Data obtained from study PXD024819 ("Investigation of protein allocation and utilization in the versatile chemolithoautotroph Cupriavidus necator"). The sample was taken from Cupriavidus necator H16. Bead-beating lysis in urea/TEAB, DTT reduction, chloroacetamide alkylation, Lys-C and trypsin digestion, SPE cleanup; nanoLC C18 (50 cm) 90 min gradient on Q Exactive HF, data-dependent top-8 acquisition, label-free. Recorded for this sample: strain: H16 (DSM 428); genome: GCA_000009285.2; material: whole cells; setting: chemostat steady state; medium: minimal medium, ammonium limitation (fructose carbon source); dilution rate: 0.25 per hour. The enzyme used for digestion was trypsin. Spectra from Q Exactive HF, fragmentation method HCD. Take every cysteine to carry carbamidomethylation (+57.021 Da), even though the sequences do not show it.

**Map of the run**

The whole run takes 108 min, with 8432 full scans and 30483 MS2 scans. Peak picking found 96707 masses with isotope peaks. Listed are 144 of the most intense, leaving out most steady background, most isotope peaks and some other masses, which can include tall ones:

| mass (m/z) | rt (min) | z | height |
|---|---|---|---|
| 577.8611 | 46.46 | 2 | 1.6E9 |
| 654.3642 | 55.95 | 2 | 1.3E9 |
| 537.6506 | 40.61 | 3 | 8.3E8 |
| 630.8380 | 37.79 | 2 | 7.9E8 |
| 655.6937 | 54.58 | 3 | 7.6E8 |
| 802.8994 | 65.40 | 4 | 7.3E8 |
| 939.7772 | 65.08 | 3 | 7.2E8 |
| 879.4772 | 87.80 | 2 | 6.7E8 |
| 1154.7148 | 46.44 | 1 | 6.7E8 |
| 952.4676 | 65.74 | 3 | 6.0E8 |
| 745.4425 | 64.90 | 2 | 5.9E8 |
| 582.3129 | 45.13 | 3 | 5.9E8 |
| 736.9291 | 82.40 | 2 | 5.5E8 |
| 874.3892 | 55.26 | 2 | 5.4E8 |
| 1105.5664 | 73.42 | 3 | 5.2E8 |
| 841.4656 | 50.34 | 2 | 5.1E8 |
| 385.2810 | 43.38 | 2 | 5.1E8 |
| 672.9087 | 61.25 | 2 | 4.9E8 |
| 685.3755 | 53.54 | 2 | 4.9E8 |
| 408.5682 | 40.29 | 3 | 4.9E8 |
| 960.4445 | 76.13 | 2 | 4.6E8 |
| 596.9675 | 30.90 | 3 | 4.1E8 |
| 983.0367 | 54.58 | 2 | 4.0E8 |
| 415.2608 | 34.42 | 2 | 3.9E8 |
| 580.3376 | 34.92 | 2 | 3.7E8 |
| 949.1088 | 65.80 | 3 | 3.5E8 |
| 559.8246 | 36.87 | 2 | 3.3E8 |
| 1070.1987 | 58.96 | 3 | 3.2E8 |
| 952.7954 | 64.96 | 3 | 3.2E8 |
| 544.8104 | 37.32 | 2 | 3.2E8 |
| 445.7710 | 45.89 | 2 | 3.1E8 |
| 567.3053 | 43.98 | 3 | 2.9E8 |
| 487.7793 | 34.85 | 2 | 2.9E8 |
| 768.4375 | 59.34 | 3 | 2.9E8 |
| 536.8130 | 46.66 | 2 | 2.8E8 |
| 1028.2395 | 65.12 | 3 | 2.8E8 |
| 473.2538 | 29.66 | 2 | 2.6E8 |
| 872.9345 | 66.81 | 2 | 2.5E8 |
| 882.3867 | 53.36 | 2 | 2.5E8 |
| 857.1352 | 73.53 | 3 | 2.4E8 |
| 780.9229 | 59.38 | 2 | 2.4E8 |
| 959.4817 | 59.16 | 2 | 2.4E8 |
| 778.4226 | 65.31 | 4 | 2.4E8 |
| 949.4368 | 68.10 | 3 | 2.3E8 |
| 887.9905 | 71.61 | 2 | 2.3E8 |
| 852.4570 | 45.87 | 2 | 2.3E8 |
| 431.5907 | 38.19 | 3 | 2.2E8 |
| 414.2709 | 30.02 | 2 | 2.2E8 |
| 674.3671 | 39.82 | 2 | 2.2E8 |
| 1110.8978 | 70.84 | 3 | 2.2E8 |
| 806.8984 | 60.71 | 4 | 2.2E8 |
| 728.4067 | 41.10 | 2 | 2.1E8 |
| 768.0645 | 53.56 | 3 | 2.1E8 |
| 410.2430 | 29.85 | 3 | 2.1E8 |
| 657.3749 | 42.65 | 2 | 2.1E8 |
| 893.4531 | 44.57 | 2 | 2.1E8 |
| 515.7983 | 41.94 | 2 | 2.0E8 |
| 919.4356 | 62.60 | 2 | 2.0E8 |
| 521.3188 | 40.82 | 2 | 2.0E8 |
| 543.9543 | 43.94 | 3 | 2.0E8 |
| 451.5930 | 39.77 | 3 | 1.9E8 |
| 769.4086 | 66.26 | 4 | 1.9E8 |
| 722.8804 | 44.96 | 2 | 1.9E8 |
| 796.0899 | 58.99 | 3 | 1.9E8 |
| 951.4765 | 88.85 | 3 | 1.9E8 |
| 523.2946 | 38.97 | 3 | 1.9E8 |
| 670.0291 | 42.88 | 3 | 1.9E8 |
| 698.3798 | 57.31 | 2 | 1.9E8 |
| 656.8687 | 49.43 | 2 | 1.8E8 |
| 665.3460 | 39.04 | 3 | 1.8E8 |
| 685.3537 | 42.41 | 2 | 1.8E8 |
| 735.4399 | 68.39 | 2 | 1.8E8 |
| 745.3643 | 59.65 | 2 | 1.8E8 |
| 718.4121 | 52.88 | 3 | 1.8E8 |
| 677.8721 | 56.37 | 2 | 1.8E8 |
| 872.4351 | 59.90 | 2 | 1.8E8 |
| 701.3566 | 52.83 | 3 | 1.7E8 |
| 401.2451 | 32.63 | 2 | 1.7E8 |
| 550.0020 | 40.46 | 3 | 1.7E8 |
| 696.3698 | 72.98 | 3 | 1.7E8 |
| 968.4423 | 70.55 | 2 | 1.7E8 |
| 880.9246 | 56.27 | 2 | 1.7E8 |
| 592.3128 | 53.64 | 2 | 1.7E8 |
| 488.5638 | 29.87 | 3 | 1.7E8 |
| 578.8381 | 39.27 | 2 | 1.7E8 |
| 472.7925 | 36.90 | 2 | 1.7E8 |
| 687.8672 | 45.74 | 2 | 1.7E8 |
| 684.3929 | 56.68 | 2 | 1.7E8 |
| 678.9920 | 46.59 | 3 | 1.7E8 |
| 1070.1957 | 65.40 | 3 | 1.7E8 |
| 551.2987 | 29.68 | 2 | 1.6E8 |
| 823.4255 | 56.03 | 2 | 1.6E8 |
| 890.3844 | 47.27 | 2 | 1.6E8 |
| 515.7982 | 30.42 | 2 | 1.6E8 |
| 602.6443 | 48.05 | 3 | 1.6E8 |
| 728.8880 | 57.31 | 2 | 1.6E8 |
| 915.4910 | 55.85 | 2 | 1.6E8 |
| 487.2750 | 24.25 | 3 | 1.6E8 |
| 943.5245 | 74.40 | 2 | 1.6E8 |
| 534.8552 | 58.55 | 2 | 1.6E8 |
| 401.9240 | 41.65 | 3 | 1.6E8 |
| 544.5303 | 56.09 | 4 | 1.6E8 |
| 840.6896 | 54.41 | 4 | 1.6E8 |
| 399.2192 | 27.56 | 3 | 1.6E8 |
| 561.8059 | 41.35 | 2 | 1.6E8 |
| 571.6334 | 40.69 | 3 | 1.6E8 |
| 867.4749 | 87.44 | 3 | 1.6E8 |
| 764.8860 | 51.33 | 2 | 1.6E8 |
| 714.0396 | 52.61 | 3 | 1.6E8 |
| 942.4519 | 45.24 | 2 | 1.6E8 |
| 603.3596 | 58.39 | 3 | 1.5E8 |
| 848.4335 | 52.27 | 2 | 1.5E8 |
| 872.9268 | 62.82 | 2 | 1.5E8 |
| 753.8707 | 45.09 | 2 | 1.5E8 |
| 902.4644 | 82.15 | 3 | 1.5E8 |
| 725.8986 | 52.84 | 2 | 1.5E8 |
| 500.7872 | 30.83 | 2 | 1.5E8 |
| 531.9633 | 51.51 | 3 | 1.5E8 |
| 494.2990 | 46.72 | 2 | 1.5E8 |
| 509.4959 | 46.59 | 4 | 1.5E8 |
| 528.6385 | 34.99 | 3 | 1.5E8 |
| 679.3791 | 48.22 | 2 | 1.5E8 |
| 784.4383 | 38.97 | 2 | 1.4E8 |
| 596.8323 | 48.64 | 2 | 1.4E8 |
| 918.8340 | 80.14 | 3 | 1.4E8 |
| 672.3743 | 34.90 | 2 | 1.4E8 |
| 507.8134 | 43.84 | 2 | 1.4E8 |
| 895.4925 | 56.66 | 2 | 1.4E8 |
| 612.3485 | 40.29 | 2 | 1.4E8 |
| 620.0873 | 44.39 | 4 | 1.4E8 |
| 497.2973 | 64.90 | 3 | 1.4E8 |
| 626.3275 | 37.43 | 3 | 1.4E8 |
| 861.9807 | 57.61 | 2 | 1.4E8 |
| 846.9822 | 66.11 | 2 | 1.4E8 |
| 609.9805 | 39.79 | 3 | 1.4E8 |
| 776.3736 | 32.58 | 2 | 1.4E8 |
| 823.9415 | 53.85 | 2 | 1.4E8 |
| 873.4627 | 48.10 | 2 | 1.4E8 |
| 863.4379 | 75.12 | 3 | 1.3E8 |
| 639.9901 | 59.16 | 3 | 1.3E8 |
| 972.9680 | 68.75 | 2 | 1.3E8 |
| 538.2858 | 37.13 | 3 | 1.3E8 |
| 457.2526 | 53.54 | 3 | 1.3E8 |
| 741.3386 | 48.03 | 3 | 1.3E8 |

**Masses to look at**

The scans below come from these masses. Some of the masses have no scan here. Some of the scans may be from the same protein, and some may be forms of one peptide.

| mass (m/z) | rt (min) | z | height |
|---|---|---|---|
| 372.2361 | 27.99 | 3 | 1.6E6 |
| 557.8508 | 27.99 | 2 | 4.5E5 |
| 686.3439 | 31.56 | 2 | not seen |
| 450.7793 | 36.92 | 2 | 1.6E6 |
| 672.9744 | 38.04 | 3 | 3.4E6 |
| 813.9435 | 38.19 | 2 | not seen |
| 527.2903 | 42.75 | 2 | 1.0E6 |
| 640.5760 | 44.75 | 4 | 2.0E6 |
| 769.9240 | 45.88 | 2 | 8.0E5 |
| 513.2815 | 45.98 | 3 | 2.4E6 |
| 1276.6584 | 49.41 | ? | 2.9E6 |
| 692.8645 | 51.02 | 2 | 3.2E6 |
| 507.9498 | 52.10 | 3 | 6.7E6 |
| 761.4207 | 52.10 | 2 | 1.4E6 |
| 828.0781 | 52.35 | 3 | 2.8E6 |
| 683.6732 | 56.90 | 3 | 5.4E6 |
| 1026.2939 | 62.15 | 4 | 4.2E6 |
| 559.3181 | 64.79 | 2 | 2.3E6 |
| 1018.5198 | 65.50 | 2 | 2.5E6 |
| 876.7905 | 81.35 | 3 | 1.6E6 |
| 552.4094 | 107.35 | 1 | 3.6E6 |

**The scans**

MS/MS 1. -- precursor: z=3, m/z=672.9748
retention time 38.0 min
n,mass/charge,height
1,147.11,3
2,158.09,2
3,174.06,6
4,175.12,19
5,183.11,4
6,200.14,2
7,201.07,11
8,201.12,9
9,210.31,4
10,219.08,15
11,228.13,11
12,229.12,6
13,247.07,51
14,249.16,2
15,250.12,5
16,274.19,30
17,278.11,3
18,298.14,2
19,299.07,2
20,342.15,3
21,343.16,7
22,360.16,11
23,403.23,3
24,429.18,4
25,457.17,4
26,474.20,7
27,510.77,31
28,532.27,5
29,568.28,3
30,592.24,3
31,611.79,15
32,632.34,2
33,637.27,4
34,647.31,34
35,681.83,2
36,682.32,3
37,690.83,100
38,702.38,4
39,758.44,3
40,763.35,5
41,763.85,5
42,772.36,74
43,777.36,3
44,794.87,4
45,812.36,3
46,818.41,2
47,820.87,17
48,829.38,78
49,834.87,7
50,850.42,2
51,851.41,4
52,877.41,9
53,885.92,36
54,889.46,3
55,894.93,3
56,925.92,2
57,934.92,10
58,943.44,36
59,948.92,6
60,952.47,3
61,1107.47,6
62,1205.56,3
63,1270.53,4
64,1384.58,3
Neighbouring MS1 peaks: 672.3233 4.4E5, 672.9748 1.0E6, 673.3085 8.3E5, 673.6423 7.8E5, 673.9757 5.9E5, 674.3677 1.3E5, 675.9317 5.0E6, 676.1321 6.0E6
Potential peptides:
#1 MDLNYSASDNAFREEVR (confidence 99%)
Protein: Acyl-CoA dehydrogenase (H16_A1067, Q0KCR3)
Assigned peaks:
175.12 → y1
274.19 → y2
403.23 → y3
532.27 → y4
510.77 → y8^2
568.28 → y9^2
611.79 → y10^2
647.31 → y11^2
690.83 → y12^2
772.36 → y13^2
829.38 → y14^2
885.92 → y15^2
943.44 → y16^2
247.07 → b2
360.16 → b3
474.20 → b4
637.27 → b5
158.09 → y1-NH3
818.41 → y6-NH3
889.46 → y7-NH3
1205.56 → y10-NH3
681.83 → y12-H2O^2
682.32 → y12-NH3^2
763.35 → y13-H2O^2
763.85 → y13-NH3^2
820.87 → y14-NH3^2
877.41 → y15-NH3^2
934.92 → y16-NH3^2
342.15 → b3-H2O
457.17 → b4-NH3
219.08 → a2
200.14 → internal-LN-CO
201.12 → internal-DL-CO
228.13 → internal-LN
229.12 → internal-DL
250.12 → internal-NY-CO
278.11 → internal-NY
343.16 → internal-DLN

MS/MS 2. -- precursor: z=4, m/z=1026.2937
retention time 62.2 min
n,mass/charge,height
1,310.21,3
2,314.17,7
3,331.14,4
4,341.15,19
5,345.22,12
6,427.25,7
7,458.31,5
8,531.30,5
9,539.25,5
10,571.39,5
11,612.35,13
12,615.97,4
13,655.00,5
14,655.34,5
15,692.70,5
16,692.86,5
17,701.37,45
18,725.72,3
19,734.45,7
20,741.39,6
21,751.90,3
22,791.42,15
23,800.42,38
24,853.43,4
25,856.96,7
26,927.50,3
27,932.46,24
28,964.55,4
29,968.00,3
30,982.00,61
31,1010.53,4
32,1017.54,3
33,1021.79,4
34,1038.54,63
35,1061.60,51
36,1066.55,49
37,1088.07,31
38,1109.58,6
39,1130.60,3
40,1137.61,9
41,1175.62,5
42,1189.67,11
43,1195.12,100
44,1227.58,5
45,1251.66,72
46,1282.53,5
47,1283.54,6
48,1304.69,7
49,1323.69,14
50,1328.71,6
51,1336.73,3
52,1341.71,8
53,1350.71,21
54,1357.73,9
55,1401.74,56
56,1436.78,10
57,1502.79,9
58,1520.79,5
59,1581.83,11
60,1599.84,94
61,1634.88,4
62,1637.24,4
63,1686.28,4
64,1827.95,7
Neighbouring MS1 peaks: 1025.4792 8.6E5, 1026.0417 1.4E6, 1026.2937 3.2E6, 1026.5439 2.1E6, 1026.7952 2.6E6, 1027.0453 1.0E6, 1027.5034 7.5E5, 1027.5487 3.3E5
Potential peptides:
#1 AGLRVDEPIDPAREGETGVLVVDLPTPDQPTEYLLGLR selected as M+1 (confidence 99%)
Protein: Lytic murein transglycosylase B (mltB, Q0KDG6)
Assigned peaks:
345.22 → y3
458.31 → y4
571.39 → y5
734.45 → y6
964.55 → y8
1061.60 → y9
531.30 → y9^2
1189.67 → y10
1304.69 → y11
1401.74 → y12
701.37 → y12^2
1502.79 → y13
751.90 → y13^2
1599.84 → y14
800.42 → y14^2
856.96 → y15^2
1827.95 → y16
612.35 → b6
741.39 → b7
1066.55 → b10
853.43 → b16^2
932.46 → b18^2
982.00 → b19^2
655.00 → b19^3
1038.54 → b20^2
692.70 → b20^3
1088.07 → b21^2
725.72 → b21^3
1137.61 → b22^2
1195.12 → b23^2
1251.66 → b24^2
1350.71 → b26^2
1520.79 → b29^2
692.86 → y12-NH3^2
1581.83 → y14-H2O
791.42 → y14-H2O^2
1341.71 → b26-H2O^2
1021.79 → parent-NH3^4
314.17 → internal-VVD
341.15 → internal-PDQ
427.25 → internal-LVVD
539.25 → internal-PTPDQ

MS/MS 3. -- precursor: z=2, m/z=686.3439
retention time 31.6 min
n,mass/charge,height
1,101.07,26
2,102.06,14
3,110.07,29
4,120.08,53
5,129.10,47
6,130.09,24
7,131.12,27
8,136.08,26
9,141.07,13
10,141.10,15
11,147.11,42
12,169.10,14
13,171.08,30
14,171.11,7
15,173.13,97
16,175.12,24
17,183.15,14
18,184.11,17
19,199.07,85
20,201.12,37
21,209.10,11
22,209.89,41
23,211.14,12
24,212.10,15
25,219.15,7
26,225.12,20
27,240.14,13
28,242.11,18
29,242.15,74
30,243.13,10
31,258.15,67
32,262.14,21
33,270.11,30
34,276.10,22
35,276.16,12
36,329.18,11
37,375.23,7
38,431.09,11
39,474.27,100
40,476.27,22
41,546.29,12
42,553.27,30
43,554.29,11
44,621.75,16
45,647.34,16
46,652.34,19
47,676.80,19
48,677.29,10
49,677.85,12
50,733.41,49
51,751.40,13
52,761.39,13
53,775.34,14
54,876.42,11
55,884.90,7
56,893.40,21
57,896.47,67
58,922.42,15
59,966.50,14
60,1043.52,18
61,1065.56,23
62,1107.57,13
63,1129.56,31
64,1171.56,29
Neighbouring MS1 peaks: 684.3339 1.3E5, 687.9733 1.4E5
Potential peptides: unidentified

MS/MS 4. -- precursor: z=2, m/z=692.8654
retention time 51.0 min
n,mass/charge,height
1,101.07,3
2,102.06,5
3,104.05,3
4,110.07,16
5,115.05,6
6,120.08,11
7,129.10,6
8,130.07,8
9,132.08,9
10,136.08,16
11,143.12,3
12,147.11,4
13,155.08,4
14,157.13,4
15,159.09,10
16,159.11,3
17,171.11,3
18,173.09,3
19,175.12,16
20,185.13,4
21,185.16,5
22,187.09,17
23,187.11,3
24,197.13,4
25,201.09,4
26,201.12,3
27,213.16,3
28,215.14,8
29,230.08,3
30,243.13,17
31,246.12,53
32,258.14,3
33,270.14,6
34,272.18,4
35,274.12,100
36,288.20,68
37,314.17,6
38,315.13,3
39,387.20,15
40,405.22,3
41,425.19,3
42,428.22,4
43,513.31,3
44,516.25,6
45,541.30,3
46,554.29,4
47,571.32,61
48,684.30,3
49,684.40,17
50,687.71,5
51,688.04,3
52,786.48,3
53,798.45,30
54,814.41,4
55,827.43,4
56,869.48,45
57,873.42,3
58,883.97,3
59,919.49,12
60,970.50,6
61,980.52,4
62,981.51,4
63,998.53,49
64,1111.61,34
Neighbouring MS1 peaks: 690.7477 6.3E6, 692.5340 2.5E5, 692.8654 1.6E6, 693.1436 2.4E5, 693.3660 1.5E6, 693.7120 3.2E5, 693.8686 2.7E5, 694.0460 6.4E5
Potential peptides:
#1 SWLEANLPADIR (confidence 99%)
Protein: Acyl-CoA dehydrogenase (H16_A1067, Q0KCR3)
Assigned peaks:
175.12 → y1
288.20 → y2
571.32 → y5
684.40 → y6
798.45 → y7
869.48 → y8
998.53 → y9
1111.61 → y10
274.12 → b2
387.20 → b3
516.25 → b4
814.41 → b7
554.29 → y5-NH3
980.52 → y9-H2O
981.51 → y9-NH3
684.30 → b6-NH3
246.12 → a2
173.09 → internal-EA-CO
201.09 → internal-EA
215.14 → internal-LE-CO
243.13 → internal-LE
314.17 → internal-LEA
315.13 → internal-EAN
428.22 → internal-LEAN
102.06 → imm. E
159.09 → imm. W

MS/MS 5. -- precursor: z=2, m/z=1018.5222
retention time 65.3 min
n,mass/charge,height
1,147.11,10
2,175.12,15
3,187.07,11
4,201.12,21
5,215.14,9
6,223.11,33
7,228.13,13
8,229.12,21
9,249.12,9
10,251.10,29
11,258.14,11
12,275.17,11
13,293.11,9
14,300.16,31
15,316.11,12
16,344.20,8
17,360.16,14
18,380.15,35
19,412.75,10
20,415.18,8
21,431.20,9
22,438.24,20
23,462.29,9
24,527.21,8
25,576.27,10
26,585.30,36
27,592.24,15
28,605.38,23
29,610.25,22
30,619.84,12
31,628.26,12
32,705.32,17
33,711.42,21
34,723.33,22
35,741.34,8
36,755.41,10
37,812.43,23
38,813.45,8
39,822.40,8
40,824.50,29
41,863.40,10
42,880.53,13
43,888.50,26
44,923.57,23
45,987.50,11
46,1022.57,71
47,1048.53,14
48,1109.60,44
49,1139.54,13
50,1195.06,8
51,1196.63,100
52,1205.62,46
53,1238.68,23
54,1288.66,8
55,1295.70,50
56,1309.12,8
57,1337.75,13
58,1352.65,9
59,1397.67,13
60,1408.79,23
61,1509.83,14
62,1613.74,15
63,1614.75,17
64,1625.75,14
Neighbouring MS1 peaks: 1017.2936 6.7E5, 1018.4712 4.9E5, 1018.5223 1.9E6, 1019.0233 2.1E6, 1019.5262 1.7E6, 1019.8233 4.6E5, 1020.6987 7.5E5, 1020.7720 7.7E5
Potential peptides:
#1 SYEFTLVSSPLGGIFYQK (confidence 99%)
Protein: Putative cannel-forming protein (trbG, Q7WWY5)
Assigned peaks:
147.11 → y1
275.17 → y2
438.24 → y3
585.30 → y4
755.41 → y6
812.43 → y7
1022.57 → y9
1109.60 → y10
1196.63 → y11
1295.70 → y12
1408.79 → y13
1509.83 → y14
251.10 → b2
380.15 → b3
527.21 → b4
628.26 → b5
258.14 → y2-NH3
610.25 → b5-H2O
723.33 → b6-H2O
822.40 → b7-H2O
223.11 → a2
215.14 → internal-TL
228.13 → internal-LGG
249.12 → internal-FT
293.11 → internal-YE

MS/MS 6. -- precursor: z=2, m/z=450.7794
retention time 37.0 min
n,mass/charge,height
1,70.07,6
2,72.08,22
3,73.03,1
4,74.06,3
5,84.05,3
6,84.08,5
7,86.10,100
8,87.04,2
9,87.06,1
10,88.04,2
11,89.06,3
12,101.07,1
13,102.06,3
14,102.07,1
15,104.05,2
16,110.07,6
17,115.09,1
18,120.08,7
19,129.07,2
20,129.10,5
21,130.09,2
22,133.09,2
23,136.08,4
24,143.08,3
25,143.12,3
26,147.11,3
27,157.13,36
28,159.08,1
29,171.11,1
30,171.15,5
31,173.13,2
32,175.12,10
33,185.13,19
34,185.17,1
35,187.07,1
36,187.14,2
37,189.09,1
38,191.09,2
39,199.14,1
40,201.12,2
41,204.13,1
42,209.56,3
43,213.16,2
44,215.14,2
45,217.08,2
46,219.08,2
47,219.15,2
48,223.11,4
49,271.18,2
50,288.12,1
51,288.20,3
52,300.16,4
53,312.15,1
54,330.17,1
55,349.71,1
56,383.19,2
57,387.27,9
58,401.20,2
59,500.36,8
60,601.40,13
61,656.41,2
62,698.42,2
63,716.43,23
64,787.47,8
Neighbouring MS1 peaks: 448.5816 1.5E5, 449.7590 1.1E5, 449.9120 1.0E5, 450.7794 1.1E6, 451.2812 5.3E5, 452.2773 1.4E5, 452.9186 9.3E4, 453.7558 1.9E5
Potential peptides:
#1 LADTIVLR (confidence 99%)
Protein: Putative cannel-forming protein (trbG, Q7WWY5)
Assigned peaks:
175.12 → y1
288.20 → y2
387.27 → y3
500.36 → y4
601.40 → y5
716.43 → y6
787.47 → y7
185.13 → b2
300.16 → b3
401.20 → b4
271.18 → y2-NH3
698.42 → y6-H2O
349.71 → y6-H2O^2
383.19 → b4-H2O
157.13 → a2
159.08 → internal-AD-CO
185.17 → internal-IV-CO
187.07 → internal-AD
187.14 → internal-TI-CO
189.09 → internal-DT-CO
213.16 → internal-IV
215.14 → internal-TI
217.08 → internal-DT
288.12 → internal-ADT
312.15 → internal-DTI-H2O
330.17 → internal-DTI
72.08 → imm. V
74.06 → imm. T
86.10 → imm. L/I
88.04 → imm. D

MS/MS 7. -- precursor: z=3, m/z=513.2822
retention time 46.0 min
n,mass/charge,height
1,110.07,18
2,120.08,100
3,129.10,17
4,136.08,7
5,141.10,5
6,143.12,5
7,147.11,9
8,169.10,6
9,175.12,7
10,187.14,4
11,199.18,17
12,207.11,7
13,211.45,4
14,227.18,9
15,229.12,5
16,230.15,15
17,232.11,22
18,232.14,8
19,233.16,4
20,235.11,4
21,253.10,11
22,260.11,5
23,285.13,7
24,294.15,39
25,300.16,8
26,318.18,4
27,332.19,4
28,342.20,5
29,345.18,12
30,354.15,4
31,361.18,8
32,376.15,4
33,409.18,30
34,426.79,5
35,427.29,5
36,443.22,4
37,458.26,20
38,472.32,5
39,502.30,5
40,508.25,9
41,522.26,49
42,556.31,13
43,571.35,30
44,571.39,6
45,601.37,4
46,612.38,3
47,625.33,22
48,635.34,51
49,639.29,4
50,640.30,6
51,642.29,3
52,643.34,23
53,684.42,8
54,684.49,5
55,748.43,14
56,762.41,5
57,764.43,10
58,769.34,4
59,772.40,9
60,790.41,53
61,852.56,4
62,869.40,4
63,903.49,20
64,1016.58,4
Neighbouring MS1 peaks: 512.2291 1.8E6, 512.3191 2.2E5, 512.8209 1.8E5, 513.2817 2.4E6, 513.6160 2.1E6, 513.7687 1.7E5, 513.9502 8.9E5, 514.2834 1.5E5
Potential peptides:
#1 KQEGISFLLIDM[Oxidation]K (confidence 99%)
Protein: Acyl-CoA dehydrogenase (H16_A1067, Q0KCR3)
Assigned peaks:
147.11 → y1
294.15 → y2
409.18 → y3
522.26 → y4
635.34 → y5
318.18 → y5^2
748.43 → y6
443.22 → b4
556.31 → b5
643.34 → b6
790.41 → b7
903.49 → b8
1016.58 → b9
129.10 → y1-H2O
230.15 → y2-CH4SO
345.18 → y3-CH4SO
458.26 → y4-CH4SO
571.35 → y5-CH4SO
120.08 → b2-H2O^2
625.33 → b6-H2O
772.40 → b7-H2O
762.41 → a7
199.18 → internal-LL-CO
207.11 → internal-SF-CO
227.18 → internal-LL
229.12 → internal-ID
235.11 → internal-SF
300.16 → internal-EGI
342.20 → internal-LID
376.15 → internal-IDM[Oxidation]

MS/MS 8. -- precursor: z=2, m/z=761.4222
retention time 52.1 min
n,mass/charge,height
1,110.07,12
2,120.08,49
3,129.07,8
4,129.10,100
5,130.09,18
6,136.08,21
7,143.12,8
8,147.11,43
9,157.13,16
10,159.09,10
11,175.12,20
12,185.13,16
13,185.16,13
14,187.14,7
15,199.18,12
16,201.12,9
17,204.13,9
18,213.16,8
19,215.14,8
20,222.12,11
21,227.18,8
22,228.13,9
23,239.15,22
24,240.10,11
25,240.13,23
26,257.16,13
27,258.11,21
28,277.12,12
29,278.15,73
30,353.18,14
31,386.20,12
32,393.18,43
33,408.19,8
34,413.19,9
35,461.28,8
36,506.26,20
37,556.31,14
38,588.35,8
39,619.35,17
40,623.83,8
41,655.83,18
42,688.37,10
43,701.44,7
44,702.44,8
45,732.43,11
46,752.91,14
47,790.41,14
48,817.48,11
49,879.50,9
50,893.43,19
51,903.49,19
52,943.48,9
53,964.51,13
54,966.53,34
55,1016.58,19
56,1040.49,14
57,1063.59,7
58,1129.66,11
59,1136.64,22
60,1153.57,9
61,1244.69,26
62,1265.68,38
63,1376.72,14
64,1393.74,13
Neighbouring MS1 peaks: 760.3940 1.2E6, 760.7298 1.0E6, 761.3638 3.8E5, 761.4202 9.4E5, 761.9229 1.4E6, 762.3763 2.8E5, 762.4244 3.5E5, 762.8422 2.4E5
Relative to scan 7, this peptide measures about 15.99 Da lighter. Shared peaks include scan 7's b5, b7, b8, b9 and y1. Shifted by that mass: scan 7's y2 to 278.15, y3 to 393.18, y4 to 506.26, y5 to 619.35, y6 to 732.43.
Potential peptides:
#1 KQEGISFLLIDMK (confidence 99%)
Protein: Acyl-CoA dehydrogenase (H16_A1067, Q0KCR3)
Assigned peaks:
147.11 → y1
278.15 → y2
393.18 → y3
506.26 → y4
619.35 → y5
732.43 → y6
879.50 → y7
966.53 → y8
1136.64 → y10
1265.68 → y11
1393.74 → y12
257.16 → b2
386.20 → b3
556.31 → b5
790.41 → b7
903.49 → b8
1016.58 → b9
1129.66 → b10
1244.69 → b11
688.37 → b12^2
129.10 → y1-H2O
130.09 → y1-NH3
1376.72 → y12-NH3
239.15 → b2-H2O
240.13 → b2-NH3
752.91 → parent-NH3^2
199.18 → internal-LL-CO
201.12 → internal-IS
227.18 → internal-LL
240.10 → internal-QE-H2O
258.11 → internal-QE
461.28 → internal-ISFL
120.08 → imm. F

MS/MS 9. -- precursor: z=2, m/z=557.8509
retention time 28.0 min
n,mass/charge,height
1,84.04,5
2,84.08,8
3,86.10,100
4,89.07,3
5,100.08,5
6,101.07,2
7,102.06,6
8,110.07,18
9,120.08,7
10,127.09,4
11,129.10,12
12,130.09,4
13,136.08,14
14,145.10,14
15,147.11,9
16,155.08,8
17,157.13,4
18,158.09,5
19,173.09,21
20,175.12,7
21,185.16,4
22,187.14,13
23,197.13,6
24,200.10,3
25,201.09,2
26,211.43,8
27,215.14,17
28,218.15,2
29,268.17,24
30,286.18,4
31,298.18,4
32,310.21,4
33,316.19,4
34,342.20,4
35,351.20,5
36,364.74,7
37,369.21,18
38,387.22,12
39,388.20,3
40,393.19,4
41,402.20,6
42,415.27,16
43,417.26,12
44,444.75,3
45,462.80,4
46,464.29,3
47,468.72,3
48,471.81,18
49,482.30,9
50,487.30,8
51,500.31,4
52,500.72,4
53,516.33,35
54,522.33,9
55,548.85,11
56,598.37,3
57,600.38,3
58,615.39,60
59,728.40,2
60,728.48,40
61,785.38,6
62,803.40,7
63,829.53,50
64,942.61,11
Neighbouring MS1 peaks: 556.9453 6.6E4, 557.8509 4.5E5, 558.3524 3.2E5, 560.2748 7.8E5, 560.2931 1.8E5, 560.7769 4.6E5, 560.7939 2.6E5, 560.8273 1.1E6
Potential peptides:
#1 ATLTLVVNRK (confidence 99%)
Protein: Aconitate hydratase A (acnM, Q937N8)
Assigned peaks:
147.11 → y1
417.26 → y3
516.33 → y4
615.39 → y5
728.48 → y6
364.74 → y6^2
829.53 → y7
415.27 → y7^2
942.61 → y8
471.81 → y8^2
522.33 → y9^2
173.09 → b2
286.18 → b3
387.22 → b4
500.31 → b5
129.10 → y1-H2O
130.09 → y1-NH3
598.37 → y5-NH3
462.80 → y8-H2O^2
155.08 → b2-H2O
268.17 → b3-H2O
369.21 → b4-H2O
482.30 → b5-H2O
145.10 → a2
548.85 → parent-H2O^2
187.14 → internal-TL-CO
197.13 → internal-TL-H2O
215.14 → internal-TL
298.18 → internal-TLT-H2O
316.19 → internal-TLT
84.08 → imm. K-NH3
86.10 → imm. L/I

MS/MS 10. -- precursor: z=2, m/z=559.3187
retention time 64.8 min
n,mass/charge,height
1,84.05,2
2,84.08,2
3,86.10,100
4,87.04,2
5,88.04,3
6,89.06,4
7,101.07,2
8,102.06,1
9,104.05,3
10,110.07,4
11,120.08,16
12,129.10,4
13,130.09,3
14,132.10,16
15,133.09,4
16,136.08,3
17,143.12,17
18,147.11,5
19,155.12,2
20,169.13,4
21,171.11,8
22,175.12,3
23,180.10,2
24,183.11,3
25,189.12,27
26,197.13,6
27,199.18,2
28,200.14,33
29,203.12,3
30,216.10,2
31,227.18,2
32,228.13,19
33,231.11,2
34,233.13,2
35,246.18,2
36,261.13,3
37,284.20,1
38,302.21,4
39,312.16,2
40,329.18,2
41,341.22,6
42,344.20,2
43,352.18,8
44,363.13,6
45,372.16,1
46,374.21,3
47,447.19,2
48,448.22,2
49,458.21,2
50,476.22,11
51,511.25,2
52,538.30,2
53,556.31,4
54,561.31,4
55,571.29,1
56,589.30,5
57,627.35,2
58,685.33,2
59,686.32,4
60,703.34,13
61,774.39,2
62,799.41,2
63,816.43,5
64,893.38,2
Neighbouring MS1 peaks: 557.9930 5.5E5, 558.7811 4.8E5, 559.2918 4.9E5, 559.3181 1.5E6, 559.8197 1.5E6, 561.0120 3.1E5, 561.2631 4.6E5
Potential peptides:
#1 NIISQM[Oxidation]ILGL (confidence 99%)
Protein: Acyl-CoA dehydrogenase (H16_A1067, Q0KCR3)
Assigned peaks:
132.10 → y1
189.12 → y2
302.21 → y3
228.13 → b2
341.22 → b3
556.31 → b5
703.34 → b6
816.43 → b7
171.11 → y2-H2O
284.20 → y3-H2O
538.30 → b5-H2O
685.33 → b6-H2O
686.32 → b6-NH3
799.41 → b7-NH3
200.14 → a2
199.18 → internal-II-CO
216.10 → internal-SQ
227.18 → internal-II
233.13 → internal-M[Oxidation]I-CO
261.13 → internal-M[Oxidation]I
329.18 → internal-ISQ
363.13 → internal-SQM[Oxidation]
374.21 → internal-M[Oxidation]IL
476.22 → internal-ISQM[Oxidation]
84.05 → imm. Q-NH3
86.10 → imm. L/I
101.07 → imm. Q
104.05 → imm. M

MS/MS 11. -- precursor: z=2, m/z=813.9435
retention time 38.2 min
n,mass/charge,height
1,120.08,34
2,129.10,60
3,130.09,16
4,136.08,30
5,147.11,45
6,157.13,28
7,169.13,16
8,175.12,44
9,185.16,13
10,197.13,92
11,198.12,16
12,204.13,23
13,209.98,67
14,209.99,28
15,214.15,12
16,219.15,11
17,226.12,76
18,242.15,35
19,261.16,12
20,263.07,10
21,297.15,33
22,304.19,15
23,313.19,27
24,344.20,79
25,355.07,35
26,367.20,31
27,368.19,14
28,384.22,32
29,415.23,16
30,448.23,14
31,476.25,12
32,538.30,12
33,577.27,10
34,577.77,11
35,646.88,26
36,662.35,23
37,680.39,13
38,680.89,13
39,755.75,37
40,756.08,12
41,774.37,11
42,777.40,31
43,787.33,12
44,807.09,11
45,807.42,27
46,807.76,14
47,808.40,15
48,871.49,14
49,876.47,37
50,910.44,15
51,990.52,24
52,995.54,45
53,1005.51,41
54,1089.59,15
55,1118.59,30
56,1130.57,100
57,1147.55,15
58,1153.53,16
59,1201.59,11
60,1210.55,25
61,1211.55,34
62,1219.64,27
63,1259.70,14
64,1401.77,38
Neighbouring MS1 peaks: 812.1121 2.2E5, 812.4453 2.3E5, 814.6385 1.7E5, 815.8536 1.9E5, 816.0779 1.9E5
Potential peptides:
#1 PQAAGLVNTLSVNTNK (confidence 99%)
Protein: Putative cannel-forming protein (trbG, Q7WWY5)
Assigned peaks:
147.11 → y1
261.16 → y2
476.25 → y4
662.35 → y6
876.47 → y8
990.52 → y9
1089.59 → y10
1259.70 → y12
1401.77 → y14
226.12 → b2
297.15 → b3
368.19 → b4
538.30 → b6
129.10 → y1-H2O
130.09 → y1-NH3
344.20 → y3-H2O
198.12 → a2
242.15 → internal-AGL
313.19 → internal-AAGL
384.22 → internal-GLVN

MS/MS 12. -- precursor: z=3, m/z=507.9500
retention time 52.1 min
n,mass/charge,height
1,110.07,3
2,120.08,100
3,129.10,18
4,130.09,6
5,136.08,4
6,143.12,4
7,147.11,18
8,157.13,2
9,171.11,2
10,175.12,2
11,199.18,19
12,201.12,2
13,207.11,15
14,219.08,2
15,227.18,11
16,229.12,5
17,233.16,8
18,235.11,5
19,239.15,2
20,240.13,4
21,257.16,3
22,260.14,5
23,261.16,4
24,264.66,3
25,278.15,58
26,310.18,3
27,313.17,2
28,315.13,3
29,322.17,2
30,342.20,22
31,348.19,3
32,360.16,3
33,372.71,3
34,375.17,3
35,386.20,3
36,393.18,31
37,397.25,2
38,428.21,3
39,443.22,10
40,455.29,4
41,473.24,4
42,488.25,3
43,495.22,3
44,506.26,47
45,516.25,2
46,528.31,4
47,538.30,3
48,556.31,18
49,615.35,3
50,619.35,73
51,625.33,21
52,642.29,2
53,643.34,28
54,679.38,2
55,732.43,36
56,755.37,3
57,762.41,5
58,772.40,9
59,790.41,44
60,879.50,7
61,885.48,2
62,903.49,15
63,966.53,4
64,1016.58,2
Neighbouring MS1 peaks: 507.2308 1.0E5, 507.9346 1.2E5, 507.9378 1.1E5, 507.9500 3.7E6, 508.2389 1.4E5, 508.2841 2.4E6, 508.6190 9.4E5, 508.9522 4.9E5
The same neutral mass as scan 8, at another charge and at about the same time. Recurring here: scan 8's y1, y2, y3, y4, y5, y6, y7 and y8.
Potential peptides:
#1 KQEGISFLLIDMK (confidence 99%)
Protein: Acyl-CoA dehydrogenase (H16_A1067, Q0KCR3)
Assigned peaks:
147.11 → y1
278.15 → y2
393.18 → y3
506.26 → y4
619.35 → y5
310.18 → y5^2
732.43 → y6
879.50 → y7
966.53 → y8
257.16 → b2
386.20 → b3
443.22 → b4
556.31 → b5
643.34 → b6
322.17 → b6^2
790.41 → b7
903.49 → b8
1016.58 → b9
129.10 → y1-H2O
130.09 → y1-NH3
260.14 → y2-H2O
375.17 → y3-H2O
488.25 → y4-H2O
239.15 → b2-H2O
240.13 → b2-NH3
120.08 → b2-H2O^2
538.30 → b5-H2O
625.33 → b6-H2O
313.17 → b6-H2O^2
772.40 → b7-H2O
885.48 → b8-H2O
528.31 → a5
615.35 → a6
762.41 → a7
143.12 → internal-GI-CO
171.11 → internal-GI
199.18 → internal-LL-CO
201.12 → internal-IS
207.11 → internal-SF-CO
227.18 → internal-LL
229.12 → internal-ID
233.16 → internal-FL-CO
235.11 → internal-SF
261.16 → internal-FL
315.13 → internal-QEG
342.20 → internal-LID
348.19 → internal-ISF
360.16 → internal-IDM
428.21 → internal-QEGI
455.29 → internal-LLID
473.24 → internal-LIDM

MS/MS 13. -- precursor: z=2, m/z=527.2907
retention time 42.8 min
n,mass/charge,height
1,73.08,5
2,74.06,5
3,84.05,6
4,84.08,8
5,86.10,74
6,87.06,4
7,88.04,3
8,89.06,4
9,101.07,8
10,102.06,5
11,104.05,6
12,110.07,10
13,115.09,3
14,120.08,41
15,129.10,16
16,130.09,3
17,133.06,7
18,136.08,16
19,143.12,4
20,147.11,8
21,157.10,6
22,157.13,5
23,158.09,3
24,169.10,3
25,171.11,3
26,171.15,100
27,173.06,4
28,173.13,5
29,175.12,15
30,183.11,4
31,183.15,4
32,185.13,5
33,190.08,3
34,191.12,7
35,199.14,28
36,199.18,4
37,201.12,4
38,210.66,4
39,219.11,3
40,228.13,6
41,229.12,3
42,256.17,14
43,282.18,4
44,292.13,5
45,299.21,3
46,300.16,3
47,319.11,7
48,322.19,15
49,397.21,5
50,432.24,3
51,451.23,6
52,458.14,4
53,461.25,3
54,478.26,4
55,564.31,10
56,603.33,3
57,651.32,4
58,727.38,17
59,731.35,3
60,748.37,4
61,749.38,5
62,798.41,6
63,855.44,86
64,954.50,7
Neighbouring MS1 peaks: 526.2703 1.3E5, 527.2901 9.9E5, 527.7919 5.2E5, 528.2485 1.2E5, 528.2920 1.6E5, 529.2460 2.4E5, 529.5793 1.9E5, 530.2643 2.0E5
Potential peptides:
#1 VVGAYLEFR (confidence 99%)
Protein: Aconitate hydratase A (acnM, Q937N8)
Assigned peaks:
175.12 → y1
322.19 → y2
451.23 → y3
564.31 → y4
727.38 → y5
798.41 → y6
855.44 → y7
954.50 → y8
199.14 → b2
256.17 → b3
158.09 → y1-NH3
171.15 → a2
129.10 → internal-VG-CO
157.10 → internal-VG
228.13 → internal-VGA
292.13 → internal-GAY
84.05 → imm. E-H2O
86.10 → imm. L/I
102.06 → imm. E
120.08 → imm. F
136.08 → imm. Y

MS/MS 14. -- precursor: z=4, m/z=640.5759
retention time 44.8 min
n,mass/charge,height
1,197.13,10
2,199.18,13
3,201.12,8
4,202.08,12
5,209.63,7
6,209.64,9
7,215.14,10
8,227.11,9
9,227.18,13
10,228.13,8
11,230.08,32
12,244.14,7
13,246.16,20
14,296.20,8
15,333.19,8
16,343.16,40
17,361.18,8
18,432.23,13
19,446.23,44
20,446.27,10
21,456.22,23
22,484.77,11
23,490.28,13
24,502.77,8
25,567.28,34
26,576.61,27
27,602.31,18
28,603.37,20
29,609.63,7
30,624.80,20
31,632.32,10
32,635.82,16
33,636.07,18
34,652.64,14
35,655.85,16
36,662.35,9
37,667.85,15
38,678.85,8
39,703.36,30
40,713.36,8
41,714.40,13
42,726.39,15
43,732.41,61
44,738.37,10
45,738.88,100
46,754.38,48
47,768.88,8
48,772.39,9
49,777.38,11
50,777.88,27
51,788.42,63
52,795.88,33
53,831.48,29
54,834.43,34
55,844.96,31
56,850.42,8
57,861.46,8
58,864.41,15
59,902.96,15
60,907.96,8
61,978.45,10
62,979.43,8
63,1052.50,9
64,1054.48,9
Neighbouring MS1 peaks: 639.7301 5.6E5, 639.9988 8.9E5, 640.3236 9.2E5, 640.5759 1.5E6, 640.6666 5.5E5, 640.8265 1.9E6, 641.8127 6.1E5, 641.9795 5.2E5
Potential peptides: no peptide assigned

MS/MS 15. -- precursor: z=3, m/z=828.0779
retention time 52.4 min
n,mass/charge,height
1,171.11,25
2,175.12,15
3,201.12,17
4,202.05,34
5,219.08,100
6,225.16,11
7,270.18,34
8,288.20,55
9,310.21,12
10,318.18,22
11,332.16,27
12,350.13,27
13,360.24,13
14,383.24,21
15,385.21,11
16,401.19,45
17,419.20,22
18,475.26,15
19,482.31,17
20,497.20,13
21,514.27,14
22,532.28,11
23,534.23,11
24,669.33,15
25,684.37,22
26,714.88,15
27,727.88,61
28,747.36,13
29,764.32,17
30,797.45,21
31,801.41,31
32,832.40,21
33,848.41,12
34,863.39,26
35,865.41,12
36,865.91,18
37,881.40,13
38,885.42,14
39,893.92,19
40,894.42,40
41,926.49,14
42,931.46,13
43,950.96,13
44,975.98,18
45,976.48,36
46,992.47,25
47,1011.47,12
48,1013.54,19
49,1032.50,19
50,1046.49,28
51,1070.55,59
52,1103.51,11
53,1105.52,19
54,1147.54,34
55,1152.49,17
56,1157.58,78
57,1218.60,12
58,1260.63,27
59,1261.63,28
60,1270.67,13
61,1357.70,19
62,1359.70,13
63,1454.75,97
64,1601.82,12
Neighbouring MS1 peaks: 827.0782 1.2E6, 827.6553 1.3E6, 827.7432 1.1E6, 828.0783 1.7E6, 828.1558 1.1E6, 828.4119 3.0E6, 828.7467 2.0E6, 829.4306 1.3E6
Potential peptides:
#1 AM[Oxidation]ISIYGEFPSLSGSELSDVHVK (confidence 99%)
Protein: Uncharacterized protein (E6A55_29810, A0AAE5ZMP3)
Assigned peaks:
383.24 → y3
482.31 → y4
684.37 → y6
797.45 → y7
926.49 → y8
1070.55 → y10
1157.58 → y11
1270.67 → y12
1357.70 → y13
1454.75 → y14
727.88 → y14^2
1601.82 → y15
801.41 → y15^2
975.98 → y18^2
219.08 → b2
332.16 → b3
419.20 → b4
532.28 → b5
881.40 → b8
401.19 → b4-H2O
514.27 → b5-H2O
863.39 → b8-H2O
201.12 → internal-IS
350.13 → internal-YGE
385.21 → internal-PSLS
497.20 → internal-YGEF
976.48 → y18^2 M+1

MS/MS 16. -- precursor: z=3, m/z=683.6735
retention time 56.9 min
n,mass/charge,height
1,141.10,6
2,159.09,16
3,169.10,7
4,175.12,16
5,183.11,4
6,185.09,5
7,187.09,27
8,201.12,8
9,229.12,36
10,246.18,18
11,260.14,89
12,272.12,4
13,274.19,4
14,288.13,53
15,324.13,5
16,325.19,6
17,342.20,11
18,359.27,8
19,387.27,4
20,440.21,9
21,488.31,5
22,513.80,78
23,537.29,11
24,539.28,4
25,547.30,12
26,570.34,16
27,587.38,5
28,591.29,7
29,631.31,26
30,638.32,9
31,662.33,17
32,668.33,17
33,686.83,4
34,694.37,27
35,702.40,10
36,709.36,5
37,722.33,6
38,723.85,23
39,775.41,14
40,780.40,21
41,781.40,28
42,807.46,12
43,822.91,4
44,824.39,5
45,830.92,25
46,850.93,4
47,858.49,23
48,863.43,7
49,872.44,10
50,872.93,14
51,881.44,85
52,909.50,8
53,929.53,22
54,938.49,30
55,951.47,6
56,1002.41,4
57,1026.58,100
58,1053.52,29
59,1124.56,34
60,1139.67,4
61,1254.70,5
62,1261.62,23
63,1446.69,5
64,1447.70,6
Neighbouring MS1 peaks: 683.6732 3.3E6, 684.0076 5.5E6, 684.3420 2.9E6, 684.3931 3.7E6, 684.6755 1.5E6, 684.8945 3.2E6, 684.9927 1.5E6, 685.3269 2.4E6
Potential peptides:
#1 TWTTLGQHADMIFCLVR (confidence 99%)
Protein: Acyl-CoA dehydrogenase (H16_A1067, Q0KCR3)
Assigned peaks:
175.12 → y1
274.19 → y2
387.27 → y3
547.30 → y4
694.37 → y5
807.46 → y6
938.49 → y7
1053.52 → y8
1124.56 → y9
1261.62 → y10
631.31 → y10^2
1446.69 → y12
723.85 → y12^2
780.40 → y13^2
830.92 → y14^2
881.44 → y15^2
288.13 → b2
686.83 → y11-NH3^2
872.44 → y15-H2O^2
872.93 → y15-NH3^2
260.14 → a2
324.13 → internal-HAD
159.09 → imm. W
1447.70 → y12 M+1
Probable second peptide in the scan: LDLPAGVDVEIKV, charge 2, m/z 684.39; its peaks: b2 229.12, y2 246.18, b3 342.20, y3 359.27, y4 488.31, y5 587.38, y6 702.40, b8 781.40, y8 858.49, y9 929.53, y10 1026.58, y11 1139.67, y12 1254.70

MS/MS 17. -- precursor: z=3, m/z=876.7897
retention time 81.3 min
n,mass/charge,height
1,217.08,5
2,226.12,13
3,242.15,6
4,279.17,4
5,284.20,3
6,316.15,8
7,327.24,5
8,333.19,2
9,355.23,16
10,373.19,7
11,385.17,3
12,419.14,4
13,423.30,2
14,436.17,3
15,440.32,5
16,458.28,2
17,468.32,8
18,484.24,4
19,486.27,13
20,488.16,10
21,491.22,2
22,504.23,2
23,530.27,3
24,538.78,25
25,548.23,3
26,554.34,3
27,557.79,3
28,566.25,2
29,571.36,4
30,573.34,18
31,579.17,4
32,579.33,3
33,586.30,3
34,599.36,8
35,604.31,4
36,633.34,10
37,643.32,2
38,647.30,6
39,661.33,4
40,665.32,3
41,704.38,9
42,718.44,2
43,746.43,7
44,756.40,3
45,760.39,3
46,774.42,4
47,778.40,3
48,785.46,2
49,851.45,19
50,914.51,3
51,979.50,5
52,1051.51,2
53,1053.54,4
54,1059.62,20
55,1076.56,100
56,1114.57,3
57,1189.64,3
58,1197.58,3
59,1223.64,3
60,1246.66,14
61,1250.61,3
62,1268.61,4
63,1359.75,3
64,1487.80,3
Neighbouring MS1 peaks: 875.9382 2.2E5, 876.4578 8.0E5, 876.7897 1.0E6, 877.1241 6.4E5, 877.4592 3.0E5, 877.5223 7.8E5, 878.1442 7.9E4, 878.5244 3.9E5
Potential peptides:
#1 TDVYSVLGSFAGAIGIPQFMPTSLR selected as M+1 (confidence 99%)
Protein: Lytic murein transglycosylase B (mltB, Q0KDG6)
Assigned peaks:
573.34 → y5
704.38 → y6
851.45 → y7
979.50 → y8
1076.56 → y9
538.78 → y9^2
1189.64 → y10
1246.66 → y11
1359.75 → y12
1487.80 → y14
217.08 → b2
316.15 → b3
566.25 → b5
665.32 → b6
778.40 → b7
1197.58 → b12
1268.61 → b13
530.27 → y9-NH3^2
548.23 → b5-H2O
647.30 → b6-H2O
760.39 → b7-H2O
1051.51 → b10-H2O
1250.61 → b13-H2O
226.12 → internal-PQ
242.15 → internal-GAI
284.20 → internal-IGI
355.23 → internal-AIGI
373.19 → internal-PQF
486.27 → internal-IPQF
504.23 → internal-PQFM

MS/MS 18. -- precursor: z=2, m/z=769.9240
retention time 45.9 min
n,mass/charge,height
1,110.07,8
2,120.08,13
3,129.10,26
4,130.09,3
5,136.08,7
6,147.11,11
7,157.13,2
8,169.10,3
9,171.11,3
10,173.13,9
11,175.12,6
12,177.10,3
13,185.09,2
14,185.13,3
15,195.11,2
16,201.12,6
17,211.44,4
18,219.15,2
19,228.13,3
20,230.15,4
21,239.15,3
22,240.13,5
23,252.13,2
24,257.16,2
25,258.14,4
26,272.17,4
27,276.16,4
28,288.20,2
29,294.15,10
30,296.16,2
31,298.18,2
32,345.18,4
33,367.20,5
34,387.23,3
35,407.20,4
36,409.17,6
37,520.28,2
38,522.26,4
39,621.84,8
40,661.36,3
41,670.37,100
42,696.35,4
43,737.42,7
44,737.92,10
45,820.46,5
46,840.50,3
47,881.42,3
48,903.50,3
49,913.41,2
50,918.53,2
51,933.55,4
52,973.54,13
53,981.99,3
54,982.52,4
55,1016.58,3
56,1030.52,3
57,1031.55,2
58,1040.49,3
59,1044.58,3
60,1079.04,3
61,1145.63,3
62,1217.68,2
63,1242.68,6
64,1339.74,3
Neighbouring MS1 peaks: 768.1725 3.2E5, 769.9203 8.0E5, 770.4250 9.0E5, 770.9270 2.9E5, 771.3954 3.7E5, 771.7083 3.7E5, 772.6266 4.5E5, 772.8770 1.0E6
Potential peptides:
#1 KQEGISFLLIDM[Oxidation]K selected as M+1 (confidence 90%)
Protein: Acyl-CoA dehydrogenase (H16_A1067, Q0KCR3)
Assigned peaks:
147.11 → y1
294.15 → y2
409.17 → y3
522.26 → y4
257.16 → b2
903.50 → b8
1016.58 → b9
129.10 → y1-H2O
130.09 → y1-NH3
230.15 → y2-CH4SO
345.18 → y3-CH4SO
918.53 → y8-CH4SO
1217.68 → y11-CH4SO
239.15 → b2-H2O
240.13 → b2-NH3
737.42 → parent-CH4SO^2
120.08 → imm. F
737.92 → parent-CH4SO^2 M+1

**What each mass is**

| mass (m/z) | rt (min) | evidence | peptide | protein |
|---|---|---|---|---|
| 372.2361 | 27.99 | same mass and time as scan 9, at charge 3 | ATLTLVVNRK | acnM |
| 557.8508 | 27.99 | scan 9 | ATLTLVVNRK | acnM |
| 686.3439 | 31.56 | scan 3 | unassigned | - |
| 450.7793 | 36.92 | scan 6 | LADTIVLR | trbG |
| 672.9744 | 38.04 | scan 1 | MDLNYSASDNAFREEVR | Acyl-CoA dehydrogenase (Q0KCR3) |
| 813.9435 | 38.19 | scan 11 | PQAAGLVNTLSVNTNK | trbG |
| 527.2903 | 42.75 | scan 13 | VVGAYLEFR | acnM |
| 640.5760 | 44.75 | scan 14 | unassigned | - |
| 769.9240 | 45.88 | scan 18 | KQEGISFLLIDM[Oxidation]K selected as M+1 | Acyl-CoA dehydrogenase (Q0KCR3) |
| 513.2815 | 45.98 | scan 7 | KQEGISFLLIDM[Oxidation]K | Acyl-CoA dehydrogenase (Q0KCR3) |
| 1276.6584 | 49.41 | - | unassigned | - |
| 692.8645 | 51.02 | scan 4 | SWLEANLPADIR | Acyl-CoA dehydrogenase (Q0KCR3) |
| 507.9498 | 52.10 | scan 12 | KQEGISFLLIDMK | Acyl-CoA dehydrogenase (Q0KCR3) |
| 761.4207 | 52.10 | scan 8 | KQEGISFLLIDMK | Acyl-CoA dehydrogenase (Q0KCR3) |
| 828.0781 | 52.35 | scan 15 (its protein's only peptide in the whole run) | AM[Oxidation]ISIYGEFPSLSGSELSDVHVK | Uncharacterized protein (A0AAE5ZMP3) (rests on one peptide) |
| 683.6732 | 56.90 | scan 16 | TWTTLGQHADMIFCLVR | Acyl-CoA dehydrogenase (Q0KCR3) |
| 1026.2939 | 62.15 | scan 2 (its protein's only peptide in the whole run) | AGLRVDEPIDPAREGETGVLVVDLPTPDQPTEYLLGLR selected as M+1 | mltB (rests on one peptide) |
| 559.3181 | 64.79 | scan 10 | NIISQM[Oxidation]ILGL | Acyl-CoA dehydrogenase (Q0KCR3) |
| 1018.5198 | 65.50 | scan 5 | SYEFTLVSSPLGGIFYQK | trbG |
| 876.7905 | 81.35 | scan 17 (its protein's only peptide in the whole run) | TDVYSVLGSFAGAIGIPQFMPTSLR selected as M+1 | mltB (rests on one peptide) |
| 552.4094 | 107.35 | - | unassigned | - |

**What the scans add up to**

- Scans 1, 4, 7, 8, 10, 12, 16 and 18: 5 peptides of Acyl-CoA dehydrogenase (H16_A1067, Q0KCR3). These scans cover residues 1-29, 160-176, 183-195 and 391-400 of its 400 residues.
- Scans 2 and 17: 2 peptides of Lytic murein transglycosylase B (mltB, Q0KDG6). These scans cover residues 203-227 and 301-338 of its 368 residues.
- Scans 5, 6 and 11: 3 peptides of Putative cannel-forming protein (trbG, Q7WWY5). These scans cover residues 133-148, 150-167 and 278-285 of its 304 residues.
- Scans 9 and 13: 2 peptides of Aconitate hydratase A (acnM, Q937N8). These scans cover residues 268-276 and 818-827 of its 869 residues.